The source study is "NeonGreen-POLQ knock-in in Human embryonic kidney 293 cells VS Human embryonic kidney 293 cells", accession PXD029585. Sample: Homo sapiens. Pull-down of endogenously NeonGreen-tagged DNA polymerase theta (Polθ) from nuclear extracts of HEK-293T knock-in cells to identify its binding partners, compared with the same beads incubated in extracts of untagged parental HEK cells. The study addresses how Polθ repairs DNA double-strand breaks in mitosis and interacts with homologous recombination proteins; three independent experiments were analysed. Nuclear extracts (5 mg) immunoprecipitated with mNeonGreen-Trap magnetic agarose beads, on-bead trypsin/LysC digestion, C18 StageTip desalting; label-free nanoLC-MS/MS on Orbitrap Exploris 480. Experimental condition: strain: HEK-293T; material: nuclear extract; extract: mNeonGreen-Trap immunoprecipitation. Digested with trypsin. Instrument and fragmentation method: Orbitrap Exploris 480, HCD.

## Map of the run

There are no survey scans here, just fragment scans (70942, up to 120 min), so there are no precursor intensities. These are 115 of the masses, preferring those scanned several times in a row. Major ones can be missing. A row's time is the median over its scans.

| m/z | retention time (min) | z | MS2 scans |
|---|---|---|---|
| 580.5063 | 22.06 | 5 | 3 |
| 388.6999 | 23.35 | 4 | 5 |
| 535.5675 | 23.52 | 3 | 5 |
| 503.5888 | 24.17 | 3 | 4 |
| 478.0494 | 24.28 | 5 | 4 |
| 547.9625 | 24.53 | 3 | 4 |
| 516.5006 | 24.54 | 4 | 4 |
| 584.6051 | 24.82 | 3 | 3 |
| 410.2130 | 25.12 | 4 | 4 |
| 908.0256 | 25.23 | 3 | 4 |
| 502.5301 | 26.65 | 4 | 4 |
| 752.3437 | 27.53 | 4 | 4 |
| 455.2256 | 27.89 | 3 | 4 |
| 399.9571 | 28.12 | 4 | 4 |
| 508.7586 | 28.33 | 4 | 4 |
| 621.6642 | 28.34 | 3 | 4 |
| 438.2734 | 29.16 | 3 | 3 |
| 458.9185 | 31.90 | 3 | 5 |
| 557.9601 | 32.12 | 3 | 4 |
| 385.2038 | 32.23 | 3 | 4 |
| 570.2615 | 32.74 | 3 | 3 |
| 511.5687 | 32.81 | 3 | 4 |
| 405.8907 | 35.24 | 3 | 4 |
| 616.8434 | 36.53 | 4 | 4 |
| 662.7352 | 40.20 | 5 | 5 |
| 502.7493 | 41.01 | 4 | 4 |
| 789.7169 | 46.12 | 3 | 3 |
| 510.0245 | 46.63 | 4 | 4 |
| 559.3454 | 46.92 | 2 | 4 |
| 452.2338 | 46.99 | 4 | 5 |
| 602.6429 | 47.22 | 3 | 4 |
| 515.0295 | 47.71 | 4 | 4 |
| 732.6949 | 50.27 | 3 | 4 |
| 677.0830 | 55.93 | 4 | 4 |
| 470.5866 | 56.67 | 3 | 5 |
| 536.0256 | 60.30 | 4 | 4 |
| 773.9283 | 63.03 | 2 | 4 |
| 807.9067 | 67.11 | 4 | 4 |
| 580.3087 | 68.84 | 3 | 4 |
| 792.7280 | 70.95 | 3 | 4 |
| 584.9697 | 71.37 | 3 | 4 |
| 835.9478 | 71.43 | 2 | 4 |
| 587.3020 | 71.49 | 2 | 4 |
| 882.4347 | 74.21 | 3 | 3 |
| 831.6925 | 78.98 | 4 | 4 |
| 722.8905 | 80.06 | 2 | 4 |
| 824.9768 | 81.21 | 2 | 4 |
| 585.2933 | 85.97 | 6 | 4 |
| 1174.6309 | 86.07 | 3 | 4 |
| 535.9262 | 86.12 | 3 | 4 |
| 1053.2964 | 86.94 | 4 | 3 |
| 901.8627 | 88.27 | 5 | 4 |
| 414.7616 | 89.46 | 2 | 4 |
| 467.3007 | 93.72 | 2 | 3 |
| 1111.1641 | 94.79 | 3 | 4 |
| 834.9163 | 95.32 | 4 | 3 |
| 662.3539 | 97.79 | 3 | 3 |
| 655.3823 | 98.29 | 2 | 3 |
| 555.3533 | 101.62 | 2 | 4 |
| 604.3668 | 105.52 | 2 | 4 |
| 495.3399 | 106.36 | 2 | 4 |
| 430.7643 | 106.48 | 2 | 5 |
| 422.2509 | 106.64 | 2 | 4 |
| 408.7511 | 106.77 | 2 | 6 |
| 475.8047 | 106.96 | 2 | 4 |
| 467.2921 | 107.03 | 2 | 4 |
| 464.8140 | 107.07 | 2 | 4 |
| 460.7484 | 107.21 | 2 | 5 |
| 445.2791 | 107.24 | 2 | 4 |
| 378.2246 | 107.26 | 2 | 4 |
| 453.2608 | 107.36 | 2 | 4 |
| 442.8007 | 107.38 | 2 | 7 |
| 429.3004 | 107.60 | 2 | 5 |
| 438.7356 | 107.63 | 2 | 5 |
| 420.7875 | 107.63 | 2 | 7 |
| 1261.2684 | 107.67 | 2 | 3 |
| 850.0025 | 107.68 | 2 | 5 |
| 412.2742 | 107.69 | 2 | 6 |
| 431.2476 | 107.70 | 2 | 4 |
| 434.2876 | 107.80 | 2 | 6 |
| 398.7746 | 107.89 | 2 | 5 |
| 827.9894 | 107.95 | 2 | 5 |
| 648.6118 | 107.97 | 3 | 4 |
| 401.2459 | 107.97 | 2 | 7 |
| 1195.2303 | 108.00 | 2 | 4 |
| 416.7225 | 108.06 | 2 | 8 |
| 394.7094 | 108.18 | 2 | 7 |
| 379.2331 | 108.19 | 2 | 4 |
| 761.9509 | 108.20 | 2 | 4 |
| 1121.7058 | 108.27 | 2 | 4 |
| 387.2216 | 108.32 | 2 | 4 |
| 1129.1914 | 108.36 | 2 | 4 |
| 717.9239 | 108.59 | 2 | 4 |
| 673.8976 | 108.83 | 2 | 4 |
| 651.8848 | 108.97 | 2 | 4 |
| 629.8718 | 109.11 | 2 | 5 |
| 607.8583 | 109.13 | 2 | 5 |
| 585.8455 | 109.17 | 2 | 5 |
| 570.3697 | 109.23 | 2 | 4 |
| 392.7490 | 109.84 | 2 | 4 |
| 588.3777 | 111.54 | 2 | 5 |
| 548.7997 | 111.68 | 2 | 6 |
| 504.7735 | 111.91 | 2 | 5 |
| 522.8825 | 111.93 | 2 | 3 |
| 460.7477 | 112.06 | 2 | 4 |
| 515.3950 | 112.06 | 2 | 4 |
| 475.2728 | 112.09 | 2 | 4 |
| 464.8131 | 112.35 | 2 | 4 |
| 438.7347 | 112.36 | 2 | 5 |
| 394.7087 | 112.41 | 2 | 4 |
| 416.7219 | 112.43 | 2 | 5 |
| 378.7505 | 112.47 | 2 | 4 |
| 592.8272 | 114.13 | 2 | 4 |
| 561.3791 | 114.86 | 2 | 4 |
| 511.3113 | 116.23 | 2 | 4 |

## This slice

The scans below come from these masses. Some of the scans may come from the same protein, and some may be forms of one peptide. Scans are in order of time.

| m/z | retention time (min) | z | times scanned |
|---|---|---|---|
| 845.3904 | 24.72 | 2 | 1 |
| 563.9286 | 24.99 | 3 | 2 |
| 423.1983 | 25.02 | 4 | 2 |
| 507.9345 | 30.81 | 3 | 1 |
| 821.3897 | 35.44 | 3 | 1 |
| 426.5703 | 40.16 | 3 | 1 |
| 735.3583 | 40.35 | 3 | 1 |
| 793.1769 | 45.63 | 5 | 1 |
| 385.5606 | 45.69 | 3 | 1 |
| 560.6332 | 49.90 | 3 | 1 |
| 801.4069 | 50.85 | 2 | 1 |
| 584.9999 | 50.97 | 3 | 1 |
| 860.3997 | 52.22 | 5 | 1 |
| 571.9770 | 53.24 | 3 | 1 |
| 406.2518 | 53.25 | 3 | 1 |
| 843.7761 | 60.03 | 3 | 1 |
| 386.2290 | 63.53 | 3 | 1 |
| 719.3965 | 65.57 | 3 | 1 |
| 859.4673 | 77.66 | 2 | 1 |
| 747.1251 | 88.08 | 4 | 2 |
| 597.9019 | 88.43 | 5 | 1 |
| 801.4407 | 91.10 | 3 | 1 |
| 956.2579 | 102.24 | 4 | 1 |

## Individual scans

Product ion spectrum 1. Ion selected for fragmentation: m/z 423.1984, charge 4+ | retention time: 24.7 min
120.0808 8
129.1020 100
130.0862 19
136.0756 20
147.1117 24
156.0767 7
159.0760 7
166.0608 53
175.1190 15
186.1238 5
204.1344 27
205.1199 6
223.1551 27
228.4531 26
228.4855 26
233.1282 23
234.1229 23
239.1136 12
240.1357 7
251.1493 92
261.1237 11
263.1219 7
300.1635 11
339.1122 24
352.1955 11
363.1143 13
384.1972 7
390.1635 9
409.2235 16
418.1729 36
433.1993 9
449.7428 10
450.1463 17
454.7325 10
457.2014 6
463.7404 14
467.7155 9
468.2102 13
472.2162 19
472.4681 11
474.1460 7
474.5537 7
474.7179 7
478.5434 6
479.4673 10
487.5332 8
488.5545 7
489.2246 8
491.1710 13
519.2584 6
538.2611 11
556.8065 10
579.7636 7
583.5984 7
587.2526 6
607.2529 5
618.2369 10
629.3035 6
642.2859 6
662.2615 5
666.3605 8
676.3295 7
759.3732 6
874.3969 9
Peptide candidates:
  IHTGEKPYQCPECGK [confident, 99%]
Fragment ions:
| m/z | ion |
|---|---|
| 129.1020 | y1-H2O |
| 251.1493 | b2 |
| 418.1729 | y4-H2O |
| 223.1551 | a2 |
| 204.1344 | y2 |
| 147.1117 | y1 |
| 136.0756 | immonium Y |
| 130.0862 | y1-NH3 |
| 409.2235 | b4 |
| 463.7404 | b8++ |
| 538.2611 | b5 |
| 352.1955 | b3 |
| 454.7325 | b8-H2O++ |
| 618.2369 | y6-H2O |
| 666.3605 | b6 |
| 519.2584 | b9-NH3++ |
| 186.1238 | y2-H2O |

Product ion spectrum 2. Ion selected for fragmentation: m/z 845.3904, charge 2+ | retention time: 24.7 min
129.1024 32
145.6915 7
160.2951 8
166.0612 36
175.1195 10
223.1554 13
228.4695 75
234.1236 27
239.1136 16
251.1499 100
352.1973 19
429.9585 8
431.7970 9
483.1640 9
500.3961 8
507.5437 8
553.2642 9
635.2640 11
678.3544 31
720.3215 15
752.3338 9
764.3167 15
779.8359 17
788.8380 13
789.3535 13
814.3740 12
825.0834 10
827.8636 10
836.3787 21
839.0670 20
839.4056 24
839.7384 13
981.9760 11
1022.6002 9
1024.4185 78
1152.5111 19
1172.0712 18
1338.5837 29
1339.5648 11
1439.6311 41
Peptide candidates:
  IHTGEKPYQCPECGK [fairly confident, 90%]
Fragment ions:
| m/z | ion |
|---|---|
| 251.1499 | b2 |
| 1024.4185 | y9 |
| 1439.6311 | y13 |
| 129.1024 | y1-H2O |
| 1338.5837 | y12 |
| 836.3787 | parent-H2O++ |
| 352.1973 | b3 |
| 1152.5111 | y10 |
| 779.8359 | y14-H2O++ |
| 239.1136 | internal HT |
| 720.3215 | y13++ |
| 764.3167 | y7 |
| 788.8380 | y14++ |
| 223.1554 | a2 |

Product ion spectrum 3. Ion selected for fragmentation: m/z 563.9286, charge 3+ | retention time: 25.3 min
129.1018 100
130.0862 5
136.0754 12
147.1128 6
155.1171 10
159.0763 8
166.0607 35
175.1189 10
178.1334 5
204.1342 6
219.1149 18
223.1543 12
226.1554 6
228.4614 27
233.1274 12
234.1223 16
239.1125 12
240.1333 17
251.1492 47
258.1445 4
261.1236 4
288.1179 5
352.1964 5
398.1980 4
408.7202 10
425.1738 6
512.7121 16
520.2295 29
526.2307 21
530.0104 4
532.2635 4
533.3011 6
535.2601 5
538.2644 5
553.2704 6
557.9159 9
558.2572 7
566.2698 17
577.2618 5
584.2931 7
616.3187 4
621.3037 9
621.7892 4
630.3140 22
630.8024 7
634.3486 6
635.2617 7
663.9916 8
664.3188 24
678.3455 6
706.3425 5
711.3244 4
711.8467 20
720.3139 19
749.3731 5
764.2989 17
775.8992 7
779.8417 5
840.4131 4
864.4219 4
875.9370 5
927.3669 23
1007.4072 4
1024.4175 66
The same neutral mass as scan 1, in a different charge state. Recurring here: that scan's b2, b3, b5, y1 and y2.
Peptide candidates:
  IHTGEKPYQCPECGK [confident, 99%]
Fragment ions:
| m/z | ion |
|---|---|
| 129.1018 | y1-H2O |
| 1024.4175 | y9 |
| 251.1492 | b2 |
| 927.3669 | y8 |
| 526.2307 | y14+++ |
| 720.3139 | y13++ |
| 764.2989 | y7 |
| 512.7121 | y9++ |
| 136.0754 | immonium Y |
| 223.1543 | a2 |
| 558.2572 | parent-NH3+++ |
| 425.1738 | internal HTGE |
| 147.1128 | y1 |
| 204.1342 | y2 |
| 538.2644 | b5 |
| 352.1964 | b3 |
| 779.8417 | y14-H2O++ |
| 130.0862 | y1-NH3 |
| 288.1179 | internal TGE |

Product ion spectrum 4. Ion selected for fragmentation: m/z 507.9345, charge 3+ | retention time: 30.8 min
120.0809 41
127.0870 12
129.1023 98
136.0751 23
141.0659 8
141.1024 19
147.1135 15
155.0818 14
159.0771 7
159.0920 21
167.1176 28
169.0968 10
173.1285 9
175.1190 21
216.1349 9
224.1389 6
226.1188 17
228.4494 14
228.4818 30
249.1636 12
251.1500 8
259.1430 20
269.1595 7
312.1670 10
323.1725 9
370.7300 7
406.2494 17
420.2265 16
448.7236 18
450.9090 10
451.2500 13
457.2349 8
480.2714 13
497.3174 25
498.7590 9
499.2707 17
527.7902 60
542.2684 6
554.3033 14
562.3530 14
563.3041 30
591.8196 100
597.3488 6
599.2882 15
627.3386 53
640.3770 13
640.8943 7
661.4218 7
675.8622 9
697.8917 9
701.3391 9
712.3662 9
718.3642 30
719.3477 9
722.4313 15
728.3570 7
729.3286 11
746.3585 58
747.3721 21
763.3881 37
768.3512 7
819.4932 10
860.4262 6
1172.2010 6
Peptide candidates:
  GGGPAGAGGEAPAALRGR [confident, 99%]
Fragment ions:
| m/z | ion |
|---|---|
| 591.8196 | y13++ |
| 527.7902 | y11++ |
| 627.3386 | y14++ |
| 563.3041 | y12++ |
| 175.1190 | y1 |
| 406.2494 | y8++ |
| 226.1188 | internal GPA |
| 554.3033 | y12-H2O++ |
| 450.9090 | y15+++ |
| 675.8622 | y15++ |
| 370.7300 | y7++ |

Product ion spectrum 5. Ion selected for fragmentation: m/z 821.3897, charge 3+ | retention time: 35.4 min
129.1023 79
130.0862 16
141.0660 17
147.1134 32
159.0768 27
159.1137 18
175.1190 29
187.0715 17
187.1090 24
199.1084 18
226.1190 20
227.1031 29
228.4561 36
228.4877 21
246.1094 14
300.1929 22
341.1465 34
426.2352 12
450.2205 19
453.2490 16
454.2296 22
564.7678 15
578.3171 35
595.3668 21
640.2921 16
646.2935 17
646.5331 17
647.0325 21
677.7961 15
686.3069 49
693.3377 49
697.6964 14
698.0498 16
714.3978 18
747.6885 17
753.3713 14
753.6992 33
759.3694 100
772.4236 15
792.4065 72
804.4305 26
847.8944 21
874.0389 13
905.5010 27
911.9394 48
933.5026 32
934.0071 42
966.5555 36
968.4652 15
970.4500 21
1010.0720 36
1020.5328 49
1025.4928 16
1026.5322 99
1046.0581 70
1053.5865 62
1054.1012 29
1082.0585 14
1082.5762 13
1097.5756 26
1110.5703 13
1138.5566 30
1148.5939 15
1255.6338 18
Peptide candidates:
  ADPENIKSEGDGTQDIVDKSSEK [confident, 99%]
Fragment ions:
| m/z | ion |
|---|---|
| 759.3694 | y21+++ |
| 129.1023 | y1-H2O |
| 792.4065 | y7 |
| 693.3377 | y6 |
| 1020.5328 | y9 |
| 911.9394 | y17++ |
| 578.3171 | y5 |
| 341.1465 | internal PEN |
| 147.1134 | y1 |
| 1138.5566 | y21++ |
| 905.5010 | y8 |
| 159.0768 | a2 |
| 454.2296 | internal PENI |
| 847.8944 | y16++ |
| 450.2205 | y4 |
| 187.0715 | b2 |
| 640.2921 | b6 |
| 1025.4928 | y19++ |
| 130.0862 | y1-NH3 |
| 453.2490 | y8++ |
| 968.4652 | y18++ |
| 1148.5939 | y10 |

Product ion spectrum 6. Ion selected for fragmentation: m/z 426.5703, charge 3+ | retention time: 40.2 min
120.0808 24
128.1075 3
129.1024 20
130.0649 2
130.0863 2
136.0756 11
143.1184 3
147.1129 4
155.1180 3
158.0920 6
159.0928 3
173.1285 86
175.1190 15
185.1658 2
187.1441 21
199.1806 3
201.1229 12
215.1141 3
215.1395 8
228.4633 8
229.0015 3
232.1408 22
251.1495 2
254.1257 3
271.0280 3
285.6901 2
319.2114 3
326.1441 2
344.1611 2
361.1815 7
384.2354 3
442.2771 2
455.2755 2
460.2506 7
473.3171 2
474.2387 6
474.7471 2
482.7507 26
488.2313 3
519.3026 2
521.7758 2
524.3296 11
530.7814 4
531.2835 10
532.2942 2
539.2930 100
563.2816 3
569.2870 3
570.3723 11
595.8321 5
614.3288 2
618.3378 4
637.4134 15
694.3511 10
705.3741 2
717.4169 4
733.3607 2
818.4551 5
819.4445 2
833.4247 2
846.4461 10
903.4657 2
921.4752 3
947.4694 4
Peptide candidates:
  SLLNRYAVEGR [confident, 99%]
Fragment ions:
| m/z | ion |
|---|---|
| 539.2930 | y9++ |
| 173.1285 | a2 |
| 482.7507 | y8++ |
| 232.1408 | y2 |
| 175.1190 | y1 |
| 201.1229 | b2 |
| 136.0756 | immonium Y |
| 531.2835 | y5 |
| 694.3511 | y6 |
| 361.1815 | y3 |
| 460.2506 | y4 |
| 158.0920 | y1-NH3 |
| 474.2387 | y8-NH3++ |
| 818.4551 | b7 |
| 595.8321 | y10++ |
| 530.7814 | y9-NH3++ |
| 947.4694 | y8-NH3 |
| 384.2354 | internal LNR |
| 215.1141 | y2-NH3 |
| 833.4247 | y7-NH3 |
| 344.1611 | y3-NH3 |

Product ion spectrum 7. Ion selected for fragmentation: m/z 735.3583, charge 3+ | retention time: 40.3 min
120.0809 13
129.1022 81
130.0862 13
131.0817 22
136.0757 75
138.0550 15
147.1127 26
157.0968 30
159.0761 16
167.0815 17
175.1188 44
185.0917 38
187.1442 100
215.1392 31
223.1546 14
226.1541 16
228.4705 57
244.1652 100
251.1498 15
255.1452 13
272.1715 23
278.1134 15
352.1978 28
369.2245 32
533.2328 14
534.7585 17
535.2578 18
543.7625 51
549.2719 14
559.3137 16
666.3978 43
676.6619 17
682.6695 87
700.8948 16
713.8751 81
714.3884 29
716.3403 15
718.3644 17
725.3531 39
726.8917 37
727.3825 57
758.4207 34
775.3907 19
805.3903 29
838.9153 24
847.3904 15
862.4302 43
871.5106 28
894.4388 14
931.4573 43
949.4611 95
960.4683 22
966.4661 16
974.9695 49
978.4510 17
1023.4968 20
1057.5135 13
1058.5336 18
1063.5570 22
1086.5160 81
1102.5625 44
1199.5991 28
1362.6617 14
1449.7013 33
Peptide candidates:
  ASPSGQNISYIHSSSESVTPR [confident, 99%]
Fragment ions:
| m/z | ion |
|---|---|
| 949.4611 | y9 |
| 682.6695 | y19+++ |
| 1086.5160 | y10 |
| 136.0757 | immonium Y |
| 543.7625 | y10++ |
| 974.9695 | y18++ |
| 175.1188 | y1 |
| 862.4302 | y8 |
| 931.4573 | y17++ |
| 725.3531 | y13++ |
| 1449.7013 | y13 |
| 1199.5991 | y11 |
| 838.9153 | y15++ |
| 272.1715 | y2 |
| 131.0817 | a2 |
| 1023.4968 | y19++ |
| 775.3907 | y7 |
| 535.2578 | y10-H2O++ iso1 |
| 534.7585 | y10-H2O++ |
| 966.4661 | y18-NH3++ |
| 159.0761 | b2 |
| 559.3137 | y5 |
| 716.3403 | y13-H2O++ |
| 894.4388 | y16-NH3++ |
| 1362.6617 | y12 |
| 255.1452 | y2-NH3 |

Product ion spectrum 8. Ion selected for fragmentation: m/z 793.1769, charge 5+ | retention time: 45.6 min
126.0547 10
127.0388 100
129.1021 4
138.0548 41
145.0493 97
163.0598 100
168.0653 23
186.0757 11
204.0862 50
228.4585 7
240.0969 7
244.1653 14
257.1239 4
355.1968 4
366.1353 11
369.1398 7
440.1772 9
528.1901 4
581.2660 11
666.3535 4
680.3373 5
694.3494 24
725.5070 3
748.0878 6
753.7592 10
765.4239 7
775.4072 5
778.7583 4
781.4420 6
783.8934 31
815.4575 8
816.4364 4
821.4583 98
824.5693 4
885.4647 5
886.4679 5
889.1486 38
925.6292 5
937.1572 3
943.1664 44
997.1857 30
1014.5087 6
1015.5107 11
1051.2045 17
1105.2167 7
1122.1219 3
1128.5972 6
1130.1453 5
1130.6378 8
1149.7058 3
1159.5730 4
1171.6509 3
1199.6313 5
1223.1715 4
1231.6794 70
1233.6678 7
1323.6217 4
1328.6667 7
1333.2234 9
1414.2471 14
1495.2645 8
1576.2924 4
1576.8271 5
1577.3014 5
Peptide candidates:
  WDRIAPASN(HexNAc2Hex8)VSHTVVLRPLK [fairly confident, 90%]
Fragment ions:
| m/z | ion |
|---|---|
| 821.4583 | Y1+++ |
| 1231.6794 | Y1++ |
| 204.0862 | HexNAc oxonium |
| 943.1664 | Y3+++ |
| 138.0548 | HexNAc fragment oxonium |
| 889.1486 | Y2+++ |
| 997.1857 | Y4+++ |
| 168.0653 | HexNAc-2H2O oxonium |
| 1051.2045 | Y5+++ |
| 1414.2471 | Y3++ |
| 186.0757 | HexNAc-H2O oxonium |
| 366.1353 | HexHexNAc oxonium |
| 753.7592 | Y0+++ |
| 1333.2234 | Y2++ |
| 1130.6378 | Y0++ iso1 |
| 1495.2645 | Y4++ |
| 925.6292 | y8 |
| 1130.1453 | Y0++ |
| 1576.2924 | Y5++ |
| 129.1021 | y1-H2O |
| 528.1901 | Hex2HexNAc oxonium |
| 824.5693 | y7 |
| 725.5070 | y6 |
| 1149.7058 | y10 |

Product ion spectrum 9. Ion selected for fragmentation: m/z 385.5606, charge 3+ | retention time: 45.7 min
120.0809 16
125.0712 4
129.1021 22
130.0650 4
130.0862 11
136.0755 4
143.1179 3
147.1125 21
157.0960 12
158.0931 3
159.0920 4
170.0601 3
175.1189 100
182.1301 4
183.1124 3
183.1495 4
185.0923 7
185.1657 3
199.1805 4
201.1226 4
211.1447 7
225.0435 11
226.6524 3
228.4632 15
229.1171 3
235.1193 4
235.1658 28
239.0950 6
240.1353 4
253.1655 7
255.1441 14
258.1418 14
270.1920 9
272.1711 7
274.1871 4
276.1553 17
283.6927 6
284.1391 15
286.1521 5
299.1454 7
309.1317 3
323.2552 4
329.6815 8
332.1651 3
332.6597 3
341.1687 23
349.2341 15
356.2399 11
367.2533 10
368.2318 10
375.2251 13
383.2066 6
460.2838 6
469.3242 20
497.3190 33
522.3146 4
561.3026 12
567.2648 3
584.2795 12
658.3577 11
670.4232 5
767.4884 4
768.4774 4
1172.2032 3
Peptide candidates:
  IRNLPWVEK [confident, 99%]
Fragment ions:
| m/z | ion |
|---|---|
| 497.3190 | b4 |
| 129.1021 | y1-H2O |
| 147.1125 | y1 |
| 469.3242 | a4 |
| 276.1553 | y2 |
| 258.1418 | y2-H2O |
| 375.2251 | y3 |
| 561.3026 | y4 |
| 356.2399 | a3 |
| 658.3577 | y5 |
| 130.0862 | y1-NH3 |
| 270.1920 | b2 |
| 329.6815 | y5++ |
| 253.1655 | b2-NH3 |
| 383.2066 | internal PWV |
| 159.0920 | immonium W |

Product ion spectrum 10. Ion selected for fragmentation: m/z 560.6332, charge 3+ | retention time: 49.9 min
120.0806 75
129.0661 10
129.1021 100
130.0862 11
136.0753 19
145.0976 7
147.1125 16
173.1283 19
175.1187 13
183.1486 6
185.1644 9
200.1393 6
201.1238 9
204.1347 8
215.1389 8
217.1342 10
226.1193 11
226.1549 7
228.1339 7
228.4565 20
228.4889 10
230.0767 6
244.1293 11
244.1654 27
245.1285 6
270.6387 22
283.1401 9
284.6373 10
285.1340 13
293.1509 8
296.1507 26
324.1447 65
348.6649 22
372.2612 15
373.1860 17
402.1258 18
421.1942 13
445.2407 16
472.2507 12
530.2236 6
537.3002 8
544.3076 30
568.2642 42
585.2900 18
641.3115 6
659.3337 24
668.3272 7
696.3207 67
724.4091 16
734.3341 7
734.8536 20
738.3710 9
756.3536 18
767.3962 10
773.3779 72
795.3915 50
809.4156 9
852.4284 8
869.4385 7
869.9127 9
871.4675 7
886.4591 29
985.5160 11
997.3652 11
Peptide candidates:
  ATLRQPGFASNFSVGK [fairly confident, 90%]
Fragment ions:
| m/z | ion |
|---|---|
| 129.1021 | y1-H2O |
| 120.0806 | immonium F |
| 724.4091 | b7 |
| 147.1125 | y1 |
| 130.0862 | y1-NH3 |
| 767.3962 | b15++ |
| 809.4156 | y8 |
| 738.3710 | y7 |
| 537.3002 | y5 |
| 204.1347 | y2 |
| 871.4675 | b8 |
| 145.0976 | a2 |

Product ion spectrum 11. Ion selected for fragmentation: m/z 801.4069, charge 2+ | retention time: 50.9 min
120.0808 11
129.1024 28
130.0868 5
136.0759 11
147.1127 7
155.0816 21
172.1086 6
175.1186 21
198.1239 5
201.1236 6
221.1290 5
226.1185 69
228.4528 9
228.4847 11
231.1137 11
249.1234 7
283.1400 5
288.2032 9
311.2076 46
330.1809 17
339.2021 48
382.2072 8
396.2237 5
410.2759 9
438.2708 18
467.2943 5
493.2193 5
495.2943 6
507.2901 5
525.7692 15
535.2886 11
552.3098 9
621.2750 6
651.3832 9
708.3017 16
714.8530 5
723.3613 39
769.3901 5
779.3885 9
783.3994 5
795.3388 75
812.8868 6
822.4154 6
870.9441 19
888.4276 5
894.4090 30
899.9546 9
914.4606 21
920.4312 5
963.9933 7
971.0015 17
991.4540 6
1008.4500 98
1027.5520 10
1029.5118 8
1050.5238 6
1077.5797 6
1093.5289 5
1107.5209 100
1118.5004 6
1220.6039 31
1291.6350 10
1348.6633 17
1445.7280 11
Peptide candidates:
  GVPGAIVNVSSQCSQR [confident, 99%]
Fragment ions:
| m/z | ion |
|---|---|
| 1107.5209 | y10 |
| 1008.4500 | y9 |
| 795.3388 | y7 |
| 226.1185 | internal PGA |
| 339.2021 | internal PGAI |
| 723.3613 | y14++ |
| 1220.6039 | y11 |
| 894.4090 | y8 |
| 129.1024 | a2 |
| 175.1186 | y1 |
| 155.0816 | internal PG |
| 438.2708 | internal PGAIV |
| 1348.6633 | y13 |
| 708.3017 | y6 |
| 1445.7280 | y14 |
| 1291.6350 | y12 |
| 552.3098 | internal PGAIVN |
| 382.2072 | b5 |
| 495.2943 | b6 |
| 621.2750 | y5 |
| 493.2193 | y4 |
| 714.8530 | y14-NH3++ |
| 467.2943 | a6 |

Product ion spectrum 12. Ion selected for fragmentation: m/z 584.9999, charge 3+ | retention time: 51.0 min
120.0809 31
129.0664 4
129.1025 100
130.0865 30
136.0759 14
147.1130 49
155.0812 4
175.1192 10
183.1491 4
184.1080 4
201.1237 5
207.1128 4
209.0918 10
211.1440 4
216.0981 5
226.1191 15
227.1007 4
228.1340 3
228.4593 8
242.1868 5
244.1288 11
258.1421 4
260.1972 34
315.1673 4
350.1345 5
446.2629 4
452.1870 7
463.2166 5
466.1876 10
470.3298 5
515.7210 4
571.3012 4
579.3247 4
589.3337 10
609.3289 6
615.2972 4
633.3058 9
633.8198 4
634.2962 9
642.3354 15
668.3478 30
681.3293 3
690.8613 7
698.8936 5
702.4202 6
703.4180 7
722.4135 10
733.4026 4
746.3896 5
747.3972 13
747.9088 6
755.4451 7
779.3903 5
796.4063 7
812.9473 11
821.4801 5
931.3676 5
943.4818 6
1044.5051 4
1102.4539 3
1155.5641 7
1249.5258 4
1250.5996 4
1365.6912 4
Peptide candidates:
  KDLEEAEGRLAAPLLK [confident, 99%]
Fragment ions:
| m/z | ion |
|---|---|
| 129.1025 | y1-H2O |
| 147.1130 | y1 |
| 260.1972 | y2 |
| 130.0865 | y1-NH3 |
| 642.3354 | b12++ |
| 226.1191 | b2-H2O |
| 747.3972 | b14++ |
| 812.9473 | y15++ |
| 244.1288 | b2 |
| 755.4451 | y14++ |
| 690.8613 | b13++ |
| 470.3298 | y4 |
| 242.1868 | y2-H2O |
| 698.8936 | y13++ |
| 227.1007 | b2-NH3 |
| 571.3012 | b10++ |
| 615.2972 | b5 |
| 579.3247 | parent-NH3+++ |
| 633.8198 | b12-NH3++ |
Further peaks fit a co-eluting peptide: AGVSGCFSTFQPTTGHR, 3+, precursor 584.94. Ions: b2 129.0664, y1 175.1192, b3 228.1340, b4 315.1673, y6 668.3478, y7 796.4063, y8 943.4818

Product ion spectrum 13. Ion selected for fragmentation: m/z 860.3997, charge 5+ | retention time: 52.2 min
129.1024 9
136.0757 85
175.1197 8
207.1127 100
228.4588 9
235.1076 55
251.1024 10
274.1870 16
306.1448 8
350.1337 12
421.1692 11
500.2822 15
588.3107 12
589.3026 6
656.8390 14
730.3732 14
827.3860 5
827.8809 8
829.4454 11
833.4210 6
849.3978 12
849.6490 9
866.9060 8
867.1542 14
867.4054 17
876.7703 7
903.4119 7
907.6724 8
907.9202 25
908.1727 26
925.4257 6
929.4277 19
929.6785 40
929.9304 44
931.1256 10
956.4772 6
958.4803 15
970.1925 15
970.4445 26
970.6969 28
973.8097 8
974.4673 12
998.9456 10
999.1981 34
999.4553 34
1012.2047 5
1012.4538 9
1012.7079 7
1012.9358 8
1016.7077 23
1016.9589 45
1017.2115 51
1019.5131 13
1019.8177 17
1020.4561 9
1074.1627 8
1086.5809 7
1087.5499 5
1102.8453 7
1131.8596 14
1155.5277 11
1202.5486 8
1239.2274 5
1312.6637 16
Peptide candidates:
  AYADYSYASSYHQYGGAYNRVPSATNQPEKEVTEPEVR [fairly confident, 90%]
Fragment ions:
| m/z | ion |
|---|---|
| 207.1127 | a2 |
| 136.0757 | immonium Y |
| 235.1076 | b2 |
| 1312.6637 | y11 |
| 274.1870 | y2 |
| 500.2822 | y4 |
| 958.4803 | y8 |
| 656.8390 | y11++ |
| 730.3732 | y6 |
| 1131.8596 | y30+++ |
| 350.1337 | internal YAD |
| 421.1692 | b4 |
| 829.4454 | y7 |
| 931.1256 | y25+++ |
| 306.1448 | b3 |
| 175.1197 | y1 |
| 973.8097 | y26+++ |
| 876.7703 | y24+++ |
| 1086.5809 | y9 |

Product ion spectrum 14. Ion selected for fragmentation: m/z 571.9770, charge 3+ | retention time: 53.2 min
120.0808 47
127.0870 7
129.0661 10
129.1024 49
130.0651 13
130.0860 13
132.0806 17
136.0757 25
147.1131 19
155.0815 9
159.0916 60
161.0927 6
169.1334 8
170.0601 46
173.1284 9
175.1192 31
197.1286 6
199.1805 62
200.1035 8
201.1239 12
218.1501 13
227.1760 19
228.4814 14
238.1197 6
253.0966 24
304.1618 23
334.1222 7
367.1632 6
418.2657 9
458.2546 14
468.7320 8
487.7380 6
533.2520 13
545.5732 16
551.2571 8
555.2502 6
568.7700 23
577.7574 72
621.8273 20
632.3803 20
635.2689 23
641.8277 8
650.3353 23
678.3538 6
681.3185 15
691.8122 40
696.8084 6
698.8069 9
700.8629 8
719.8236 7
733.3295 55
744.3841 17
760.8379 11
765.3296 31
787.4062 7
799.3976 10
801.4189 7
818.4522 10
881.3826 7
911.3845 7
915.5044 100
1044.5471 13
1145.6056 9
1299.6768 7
Peptide candidates:
  LLSTGPTEPWSIREK [confident, 99%]
Fragment ions:
| m/z | ion |
|---|---|
| 915.5044 | y7 |
| 199.1805 | a2 |
| 159.0916 | immonium W |
| 129.1024 | y1-H2O |
| 650.3353 | y11++ |
| 632.3803 | y5 |
| 621.8273 | y10++ |
| 147.1131 | y1 |
| 227.1760 | b2 |
| 744.3841 | y13++ |
| 458.2546 | y7++ |
| 130.0860 | y1-NH3 |
| 1044.5471 | y8 |
| 818.4522 | y6 |
| 1145.6056 | y9 |
| 641.8277 | y11-NH3++ |
| 700.8629 | y12++ |
| 1299.6768 | y11 |
| 801.4189 | y6-NH3 |

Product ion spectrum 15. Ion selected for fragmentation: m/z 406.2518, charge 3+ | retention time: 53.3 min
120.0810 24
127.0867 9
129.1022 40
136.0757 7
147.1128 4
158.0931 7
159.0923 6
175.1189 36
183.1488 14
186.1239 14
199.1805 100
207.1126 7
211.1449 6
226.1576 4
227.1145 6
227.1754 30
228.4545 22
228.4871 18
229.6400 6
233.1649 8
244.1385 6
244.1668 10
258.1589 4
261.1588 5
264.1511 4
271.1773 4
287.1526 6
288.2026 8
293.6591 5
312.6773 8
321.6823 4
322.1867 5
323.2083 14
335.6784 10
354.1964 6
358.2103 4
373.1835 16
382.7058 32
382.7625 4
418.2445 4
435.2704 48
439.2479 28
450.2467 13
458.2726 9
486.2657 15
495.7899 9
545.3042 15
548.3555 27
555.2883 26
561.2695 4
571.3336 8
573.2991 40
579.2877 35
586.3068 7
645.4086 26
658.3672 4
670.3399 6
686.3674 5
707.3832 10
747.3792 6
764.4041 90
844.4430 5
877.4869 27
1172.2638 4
Peptide candidates:
  LLLLGKEQFR [confident, 99%]
Fragment ions:
| m/z | ion |
|---|---|
| 199.1805 | a2 |
| 764.4041 | y6 |
| 175.1189 | y1 |
| 579.2877 | y4 |
| 382.7058 | y6++ |
| 227.1754 | b2 |
| 439.2479 | y7++ |
| 877.4869 | y7 |
| 120.0810 | immonium F |
| 186.1239 | internal GK |
| 450.2467 | y3 |
| 707.3832 | y5 |
| 495.7899 | y8++ |
| 158.0931 | y1-NH3 |
| 747.3792 | y6-NH3 |
| 354.1964 | y5++ |
| 322.1867 | y2 |
Further peaks fit a co-eluting peptide: SRELSPLFLR, 3+, precursor 406.57. Ions: b2 244.1385, y2 288.2026, b3 373.1835, y3 435.2704, b4 486.2657, y4 548.3555, b5 573.2991, y5 645.4086

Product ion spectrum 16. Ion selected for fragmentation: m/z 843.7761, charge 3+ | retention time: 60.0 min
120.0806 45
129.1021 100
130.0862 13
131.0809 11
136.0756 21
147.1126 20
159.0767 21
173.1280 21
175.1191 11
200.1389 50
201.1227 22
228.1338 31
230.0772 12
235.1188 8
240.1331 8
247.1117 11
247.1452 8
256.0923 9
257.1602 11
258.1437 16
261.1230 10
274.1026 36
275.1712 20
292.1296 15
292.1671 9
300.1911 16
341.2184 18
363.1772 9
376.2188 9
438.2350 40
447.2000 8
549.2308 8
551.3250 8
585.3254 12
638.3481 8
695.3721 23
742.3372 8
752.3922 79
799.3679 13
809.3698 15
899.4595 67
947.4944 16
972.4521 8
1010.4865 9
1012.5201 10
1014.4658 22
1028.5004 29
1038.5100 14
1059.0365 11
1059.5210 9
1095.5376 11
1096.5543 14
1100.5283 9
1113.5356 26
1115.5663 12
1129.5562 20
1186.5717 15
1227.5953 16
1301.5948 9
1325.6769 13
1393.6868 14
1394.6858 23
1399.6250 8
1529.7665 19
Peptide candidates:
  NILITTNMVSSQNTANEANPLKR [tentative, 60%]
  SLVLAEKGSPEDKDSEIELLTAGK [doubtful, 15%]
More than one peptide fits the precursor and some of the fragments.
Fragment ions under the best match:
| m/z | ion |
|---|---|
| 200.1389 | a2 |
| 228.1338 | b2 |
| 1529.7665 | y14 |
| 341.2184 | b3 |
| 1038.5100 | y19++ |
| 175.1191 | y1 |

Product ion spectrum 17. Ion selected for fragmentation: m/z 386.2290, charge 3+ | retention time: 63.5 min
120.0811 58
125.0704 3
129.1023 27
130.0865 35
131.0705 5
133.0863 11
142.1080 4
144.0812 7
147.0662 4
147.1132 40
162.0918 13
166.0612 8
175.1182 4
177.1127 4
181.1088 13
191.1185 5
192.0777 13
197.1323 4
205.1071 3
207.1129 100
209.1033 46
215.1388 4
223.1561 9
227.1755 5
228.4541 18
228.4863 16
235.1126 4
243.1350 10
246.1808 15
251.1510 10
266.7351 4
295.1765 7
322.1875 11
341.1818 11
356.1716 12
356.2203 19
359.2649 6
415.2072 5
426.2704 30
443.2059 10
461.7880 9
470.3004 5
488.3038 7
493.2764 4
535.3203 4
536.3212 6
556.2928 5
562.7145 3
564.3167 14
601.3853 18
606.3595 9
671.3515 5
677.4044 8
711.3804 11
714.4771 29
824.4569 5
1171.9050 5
Peptide candidates:
  SFAHILELVK [confident, 99%]
Fragment ions:
| m/z | ion |
|---|---|
| 207.1129 | a2 |
| 120.0811 | immonium F |
| 209.1033 | internal AH |
| 147.1132 | y1 |
| 130.0865 | y1-NH3 |
| 426.2704 | y7++ |
| 714.4771 | y6 |
| 129.1023 | y1-H2O |
| 356.2203 | internal ILE |
| 601.3853 | y5 |
| 246.1808 | y2 |
| 181.1088 | internal AH-CO |
| 356.1716 | internal FAH |
| 322.1875 | internal AHI |
| 443.2059 | b4 |
| 243.1350 | internal LE |
| 251.1510 | internal HI |
| 223.1561 | internal HI-CO |
| 461.7880 | y8++ |
| 488.3038 | y4 |
| 359.2649 | y3 |
| 556.2928 | b5 |
| 227.1755 | internal IL |
| 415.2072 | a4 |
| 470.3004 | y4-H2O |
| 493.2764 | internal HILE |
| 215.1388 | internal LE-CO |
| 535.3203 | y9++ |

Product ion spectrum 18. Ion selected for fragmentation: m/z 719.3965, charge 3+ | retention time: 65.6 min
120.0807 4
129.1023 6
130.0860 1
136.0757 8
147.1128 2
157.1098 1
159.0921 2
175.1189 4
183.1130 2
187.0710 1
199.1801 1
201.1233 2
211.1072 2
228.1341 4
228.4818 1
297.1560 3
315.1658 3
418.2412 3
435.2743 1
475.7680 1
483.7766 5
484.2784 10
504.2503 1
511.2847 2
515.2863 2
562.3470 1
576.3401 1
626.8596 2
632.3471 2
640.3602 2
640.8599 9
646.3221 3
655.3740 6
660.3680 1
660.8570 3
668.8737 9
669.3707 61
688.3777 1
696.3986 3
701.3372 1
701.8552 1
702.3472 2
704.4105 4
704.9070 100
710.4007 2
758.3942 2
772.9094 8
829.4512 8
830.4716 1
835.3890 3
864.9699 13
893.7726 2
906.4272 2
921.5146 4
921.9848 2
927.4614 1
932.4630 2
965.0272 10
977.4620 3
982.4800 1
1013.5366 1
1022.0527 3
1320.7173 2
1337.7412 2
Peptide candidates:
  LNSLAIGLRQIAASSQDSVGR [confident, 99%]
Fragment ions:
| m/z | ion |
|---|---|
| 864.9699 | y17++ |
| 965.0272 | y19++ |
| 829.4512 | y16++ |
| 772.9094 | y15++ |
| 175.1189 | y1 |
| 228.1341 | b2 |
| 921.5146 | y18++ |
| 315.1658 | b3 |
| 977.4620 | y10 |
| 696.3986 | b14-NH3++ |
| 1022.0527 | y20++ |
| 418.2412 | y4 |
| 835.3890 | y8 |
| 297.1560 | b3-H2O |
| 906.4272 | y9 |
| 183.1130 | internal SL-H2O |
| 201.1233 | internal SL |
| 211.1072 | b2-NH3 |
| 157.1098 | y1-H2O |
| 1013.5366 | y20-NH3++ |

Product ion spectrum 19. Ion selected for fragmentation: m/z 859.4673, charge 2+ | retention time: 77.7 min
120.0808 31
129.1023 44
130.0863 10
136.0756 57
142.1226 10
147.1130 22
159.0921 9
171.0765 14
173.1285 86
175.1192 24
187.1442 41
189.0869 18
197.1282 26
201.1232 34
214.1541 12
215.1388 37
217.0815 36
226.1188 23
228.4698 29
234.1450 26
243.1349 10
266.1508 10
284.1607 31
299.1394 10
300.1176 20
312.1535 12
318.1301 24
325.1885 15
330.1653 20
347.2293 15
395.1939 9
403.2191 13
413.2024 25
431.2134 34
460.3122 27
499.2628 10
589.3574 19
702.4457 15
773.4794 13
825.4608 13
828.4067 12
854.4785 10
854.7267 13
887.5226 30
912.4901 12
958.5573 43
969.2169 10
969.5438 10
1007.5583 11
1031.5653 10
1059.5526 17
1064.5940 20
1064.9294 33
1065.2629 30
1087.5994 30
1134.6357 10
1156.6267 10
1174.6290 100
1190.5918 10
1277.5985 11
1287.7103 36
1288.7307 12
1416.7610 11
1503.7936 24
Peptide candidates:
  ITSELSEANALELLSK [confident, 99%]
Fragment ions:
| m/z | ion |
|---|---|
| 1174.6290 | y11 |
| 173.1285 | internal LS-CO |
| 129.1023 | y1-H2O |
| 958.5573 | y9 |
| 187.1442 | a2 |
| 215.1388 | b2 |
| 1287.7103 | y12 |
| 217.0815 | internal SE |
| 431.2134 | b4 |
| 201.1232 | internal LS |
| 284.1607 | b3-H2O |
| 1087.5994 | y10 |
| 887.5226 | y8 |
| 460.3122 | y4 |
| 197.1282 | b2-H2O |
| 234.1450 | y2 |
| 413.2024 | b4-H2O |
| 318.1301 | internal TSE |
| 1503.7936 | y14 |
| 147.1130 | y1 |
| 330.1653 | internal SEL |
| 300.1176 | internal TSE-H2O |
| 589.3574 | y5 |
| 189.0869 | internal TS |
| 347.2293 | y3 |
| 702.4457 | y6 |
| 171.0765 | internal TS-H2O |
| 773.4794 | y7 |
| 403.2191 | a4 |
| 312.1535 | internal SEL-H2O |
| 1416.7610 | y13 |
| 130.0863 | y1-NH3 |
| 243.1349 | internal EL |
| 1156.6267 | y11-H2O |

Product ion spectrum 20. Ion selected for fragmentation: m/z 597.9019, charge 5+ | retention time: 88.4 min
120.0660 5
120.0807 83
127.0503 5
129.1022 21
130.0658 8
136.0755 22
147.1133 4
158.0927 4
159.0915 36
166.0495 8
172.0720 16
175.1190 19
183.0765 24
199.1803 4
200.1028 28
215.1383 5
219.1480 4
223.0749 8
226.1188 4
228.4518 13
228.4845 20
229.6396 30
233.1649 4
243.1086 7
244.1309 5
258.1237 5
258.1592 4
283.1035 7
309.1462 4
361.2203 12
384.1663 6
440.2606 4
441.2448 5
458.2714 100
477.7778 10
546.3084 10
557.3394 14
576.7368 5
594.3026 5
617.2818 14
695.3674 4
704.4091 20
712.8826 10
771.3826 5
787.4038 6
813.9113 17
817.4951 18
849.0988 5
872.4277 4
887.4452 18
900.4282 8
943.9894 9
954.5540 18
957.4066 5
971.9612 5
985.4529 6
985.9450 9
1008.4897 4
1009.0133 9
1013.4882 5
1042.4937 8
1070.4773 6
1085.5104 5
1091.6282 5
Peptide candidates:
  AQGNAWVDKEIFSDWFHHIFVPSVR [confident, 99%]
Fragment ions:
| m/z | ion |
|---|---|
| 458.2714 | y4 |
| 120.0807 | immonium F |
| 159.0915 | immonium W |
| 229.6396 | y4++ |
| 200.1028 | b2 |
| 183.0765 | b2-NH3 |
| 704.4091 | y6 |
| 175.1190 | y1 |
| 887.4452 | y14++ |
| 954.5540 | y8 |
| 817.4951 | y7 |
| 813.9113 | y13++ |
| 172.0720 | internal GN |
| 557.3394 | y5 |
| 361.2203 | y3 |
| 477.7778 | y8++ |
| 712.8826 | y11++ |
| 546.3084 | y9++ |
| 943.9894 | y15++ |
| 243.1086 | internal GNA |
| 594.3026 | parent-H2O^5 |
| 258.1237 | internal AW |
| 441.2448 | y4-NH3 |
| 244.1309 | internal DK |
| 158.0927 | y1-NH3 |
| 440.2606 | y4-H2O |

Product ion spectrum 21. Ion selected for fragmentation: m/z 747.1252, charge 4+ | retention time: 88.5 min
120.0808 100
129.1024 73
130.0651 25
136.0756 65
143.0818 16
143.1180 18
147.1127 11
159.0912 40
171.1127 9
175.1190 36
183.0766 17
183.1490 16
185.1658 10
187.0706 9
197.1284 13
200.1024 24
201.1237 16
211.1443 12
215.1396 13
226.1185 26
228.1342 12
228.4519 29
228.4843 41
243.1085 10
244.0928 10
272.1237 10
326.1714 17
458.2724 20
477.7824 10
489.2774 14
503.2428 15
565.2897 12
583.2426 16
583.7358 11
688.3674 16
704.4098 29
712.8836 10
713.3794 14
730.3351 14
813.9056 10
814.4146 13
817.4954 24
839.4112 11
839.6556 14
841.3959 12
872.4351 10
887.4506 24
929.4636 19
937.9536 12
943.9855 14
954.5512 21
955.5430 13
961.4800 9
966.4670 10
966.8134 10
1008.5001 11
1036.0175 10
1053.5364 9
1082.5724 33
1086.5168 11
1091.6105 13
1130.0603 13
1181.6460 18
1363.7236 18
The same neutral mass as scan 20, at another charge and at about the same time. The peaks in common include that scan's y6, y7, y8, y8++, y11++, y13++, y14++ and y15++.
Peptide candidates:
  AQGNAWVDKEIFSDWFHHIFVPSVR [confident, 99%]
Fragment ions:
| m/z | ion |
|---|---|
| 120.0808 | immonium F |
| 159.0912 | immonium W |
| 175.1190 | y1 |
| 704.4098 | y6 |
| 200.1024 | b2 |
| 887.4506 | y14++ |
| 817.4954 | y7 |
| 954.5512 | y8 |
| 458.2724 | y4 |
| 929.4636 | y23+++ |
| 183.0766 | b2-NH3 |
| 943.9855 | y15++ |
| 713.3794 | y11++ iso1 |
| 1091.6105 | y9 |
| 814.4146 | y13++ iso1 |
| 1130.0603 | y18++ |
| 1008.5001 | y16++ |
| 813.9056 | y13++ |
| 712.8836 | y11++ |
| 477.7824 | y8++ |
| 872.4351 | y21+++ |
| 243.1085 | internal GNA |

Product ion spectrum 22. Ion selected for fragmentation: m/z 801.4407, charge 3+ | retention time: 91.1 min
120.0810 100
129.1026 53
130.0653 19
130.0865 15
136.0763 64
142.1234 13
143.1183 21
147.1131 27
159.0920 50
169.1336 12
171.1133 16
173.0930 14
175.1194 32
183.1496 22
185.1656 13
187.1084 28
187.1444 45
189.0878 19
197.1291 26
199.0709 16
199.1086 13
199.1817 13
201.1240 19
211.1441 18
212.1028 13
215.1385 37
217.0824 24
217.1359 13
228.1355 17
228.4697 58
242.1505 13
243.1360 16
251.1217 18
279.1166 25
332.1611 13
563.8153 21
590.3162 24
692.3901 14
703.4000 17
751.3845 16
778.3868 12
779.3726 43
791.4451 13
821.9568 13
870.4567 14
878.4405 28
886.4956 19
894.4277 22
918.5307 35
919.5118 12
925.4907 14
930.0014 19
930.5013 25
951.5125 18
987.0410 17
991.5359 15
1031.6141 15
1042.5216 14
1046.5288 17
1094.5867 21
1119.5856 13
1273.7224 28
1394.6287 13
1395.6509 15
Compared with scan 19, the neutral mass is about 684.38 Da heavier. The peaks in common include scan 19's b2 and y1. Moved by the same mass: that scan's y2 to 918.5307 (y8 here), y3 to 1031.6141 (y9 here), y5 to 1273.7224 (y11 here).
Peptide candidates:
  ITSELSEANALELLSKLNDTIK [fairly confident, 90%]
Fragment ions:
| m/z | ion |
|---|---|
| 129.1026 | y1-H2O |
| 187.1444 | a2 |
| 215.1385 | b2 |
| 918.5307 | y8 |
| 1273.7224 | y11 |
| 147.1131 | y1 |
| 197.1291 | b2-H2O |
| 930.5013 | y17++ iso1 |
| 590.3162 | y5 |
| 1094.5867 | y20++ |
| 886.4956 | y16++ |
| 930.0014 | y17++ |
| 703.4000 | y6 |
| 1031.6141 | y9 |
| 130.0865 | y1-NH3 |
| 1119.5856 | b21-H2O++ |
| 821.9568 | y15++ |

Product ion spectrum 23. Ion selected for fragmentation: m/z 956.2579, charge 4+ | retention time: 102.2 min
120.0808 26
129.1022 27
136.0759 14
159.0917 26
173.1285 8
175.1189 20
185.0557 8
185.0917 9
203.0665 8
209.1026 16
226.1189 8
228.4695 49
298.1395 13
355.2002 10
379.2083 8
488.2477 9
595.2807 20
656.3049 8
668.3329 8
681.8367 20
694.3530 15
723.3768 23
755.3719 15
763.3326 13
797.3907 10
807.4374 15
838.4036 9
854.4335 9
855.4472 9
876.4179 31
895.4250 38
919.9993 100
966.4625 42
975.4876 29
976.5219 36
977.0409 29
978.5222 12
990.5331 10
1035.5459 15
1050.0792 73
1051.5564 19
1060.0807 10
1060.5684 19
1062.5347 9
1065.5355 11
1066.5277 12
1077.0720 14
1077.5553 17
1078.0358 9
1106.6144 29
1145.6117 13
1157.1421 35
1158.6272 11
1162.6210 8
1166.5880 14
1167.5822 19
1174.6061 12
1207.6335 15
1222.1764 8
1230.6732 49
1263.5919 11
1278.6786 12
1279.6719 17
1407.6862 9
Peptide candidates:
  AHPQEAELVSSNVFTIFLPASVASLVQPMEQGIRR [fairly confident, 90%]
Fragment ions:
| m/z | ion |
|---|---|
| 919.9993 | y17++ |
| 1050.0792 | y19++ |
| 1230.6732 | y22++ |
| 1157.1421 | y21++ |
| 876.4179 | b8 |
| 975.4876 | b9 |
| 1106.6144 | y20++ |
| 120.0808 | immonium F |
| 681.8367 | b13++ |
| 175.1189 | y1 |
| 209.1026 | b2 |
| 755.3719 | b14++ |
| 763.3326 | b7 |
| 1263.5919 | b12 |
| 797.3907 | b15-NH3++ |
| 355.2002 | internal PASV |
| 1062.5347 | b10 |
| 488.2477 | b9++ |
| 226.1189 | internal PQ |
| 1222.1764 | y22-NH3++ |
| 656.3049 | internal PMEQGI |

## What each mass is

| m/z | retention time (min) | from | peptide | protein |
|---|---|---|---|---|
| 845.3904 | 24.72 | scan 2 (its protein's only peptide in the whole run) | IHTGEKPYQCPECGK | ZNF572 (rests on one peptide) |
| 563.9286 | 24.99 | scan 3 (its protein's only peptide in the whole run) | IHTGEKPYQCPECGK | ZNF572 (rests on one peptide) |
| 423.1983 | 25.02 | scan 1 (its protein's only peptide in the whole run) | IHTGEKPYQCPECGK | ZNF572 (rests on one peptide) |
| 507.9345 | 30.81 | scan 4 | GGGPAGAGGEAPAALRGR | EXOSC6 |
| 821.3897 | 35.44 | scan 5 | ADPENIKSEGDGTQDIVDKSSEK | RIF1 |
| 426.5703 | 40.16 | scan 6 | SLLNRYAVEGR | SSR2 |
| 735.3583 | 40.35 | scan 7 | ASPSGQNISYIHSSSESVTPR | SMARCAL1 |
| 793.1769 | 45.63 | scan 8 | WDRIAPASN(HexNAc2Hex8)VSHTVVLRPLK | SSR2 |
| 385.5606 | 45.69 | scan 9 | IRNLPWVEK | RFC5 |
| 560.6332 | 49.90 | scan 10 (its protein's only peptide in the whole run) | ATLRQPGFASNFSVGK | TDRD7 (rests on one peptide) |
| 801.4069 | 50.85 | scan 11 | GVPGAIVNVSSQCSQR | DCXR |
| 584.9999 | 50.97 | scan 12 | KDLEEAEGRLAAPLLK | ALDH18A1 |
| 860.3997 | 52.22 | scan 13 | AYADYSYASSYHQYGGAYNRVPSATNQPEKEVTEPEVR | DLX5 |
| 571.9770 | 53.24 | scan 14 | LLSTGPTEPWSIREK | BRD8 |
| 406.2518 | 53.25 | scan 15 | LLLLGKEQFR | OMA1 |
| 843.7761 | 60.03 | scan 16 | NILITTNMVSSQNTANEANPLKR (uncertain) | TAF9B, if the peptide is right |
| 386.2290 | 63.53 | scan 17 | SFAHILELVK | JRK |
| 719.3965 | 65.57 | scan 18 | LNSLAIGLRQIAASSQDSVGR | ALDH18A1 |
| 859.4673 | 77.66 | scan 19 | ITSELSEANALELLSK | RIF1 |
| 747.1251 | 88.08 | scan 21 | AQGNAWVDKEIFSDWFHHIFVPSVR | JRK |
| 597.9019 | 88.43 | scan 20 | AQGNAWVDKEIFSDWFHHIFVPSVR | JRK |
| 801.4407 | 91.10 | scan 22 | ITSELSEANALELLSKLNDTIK | RIF1 |
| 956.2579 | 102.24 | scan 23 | AHPQEAELVSSNVFTIFLPASVASLVQPMEQGIRR | JRK |

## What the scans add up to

- Scans 5, 19 and 22: 3 peptides of Telomere-associated protein RIF1 (RIF1, Q5UIP0). These scans cover residues 88-109 and 1506-1528 of its 2472 residues.
- Scans 6 and 8: 2 peptides of Translocon-associated protein subunit beta (SSR2, P43308). These scans cover residues 28-38 and 80-99 of its 183 residues.
- Scans 12 and 18: 2 peptides of Delta-1-pyrroline-5-carboxylate synthase (ALDH18A1, P54886). These scans cover residues 409-424 and 433-453 of its 795 residues.
- Scans 17, 20, 21 and 23: 3 peptides of Jerky protein homolog (JRK, O75564). These scans cover residues 256-280, 303-337 and 414-423 of its 556 residues.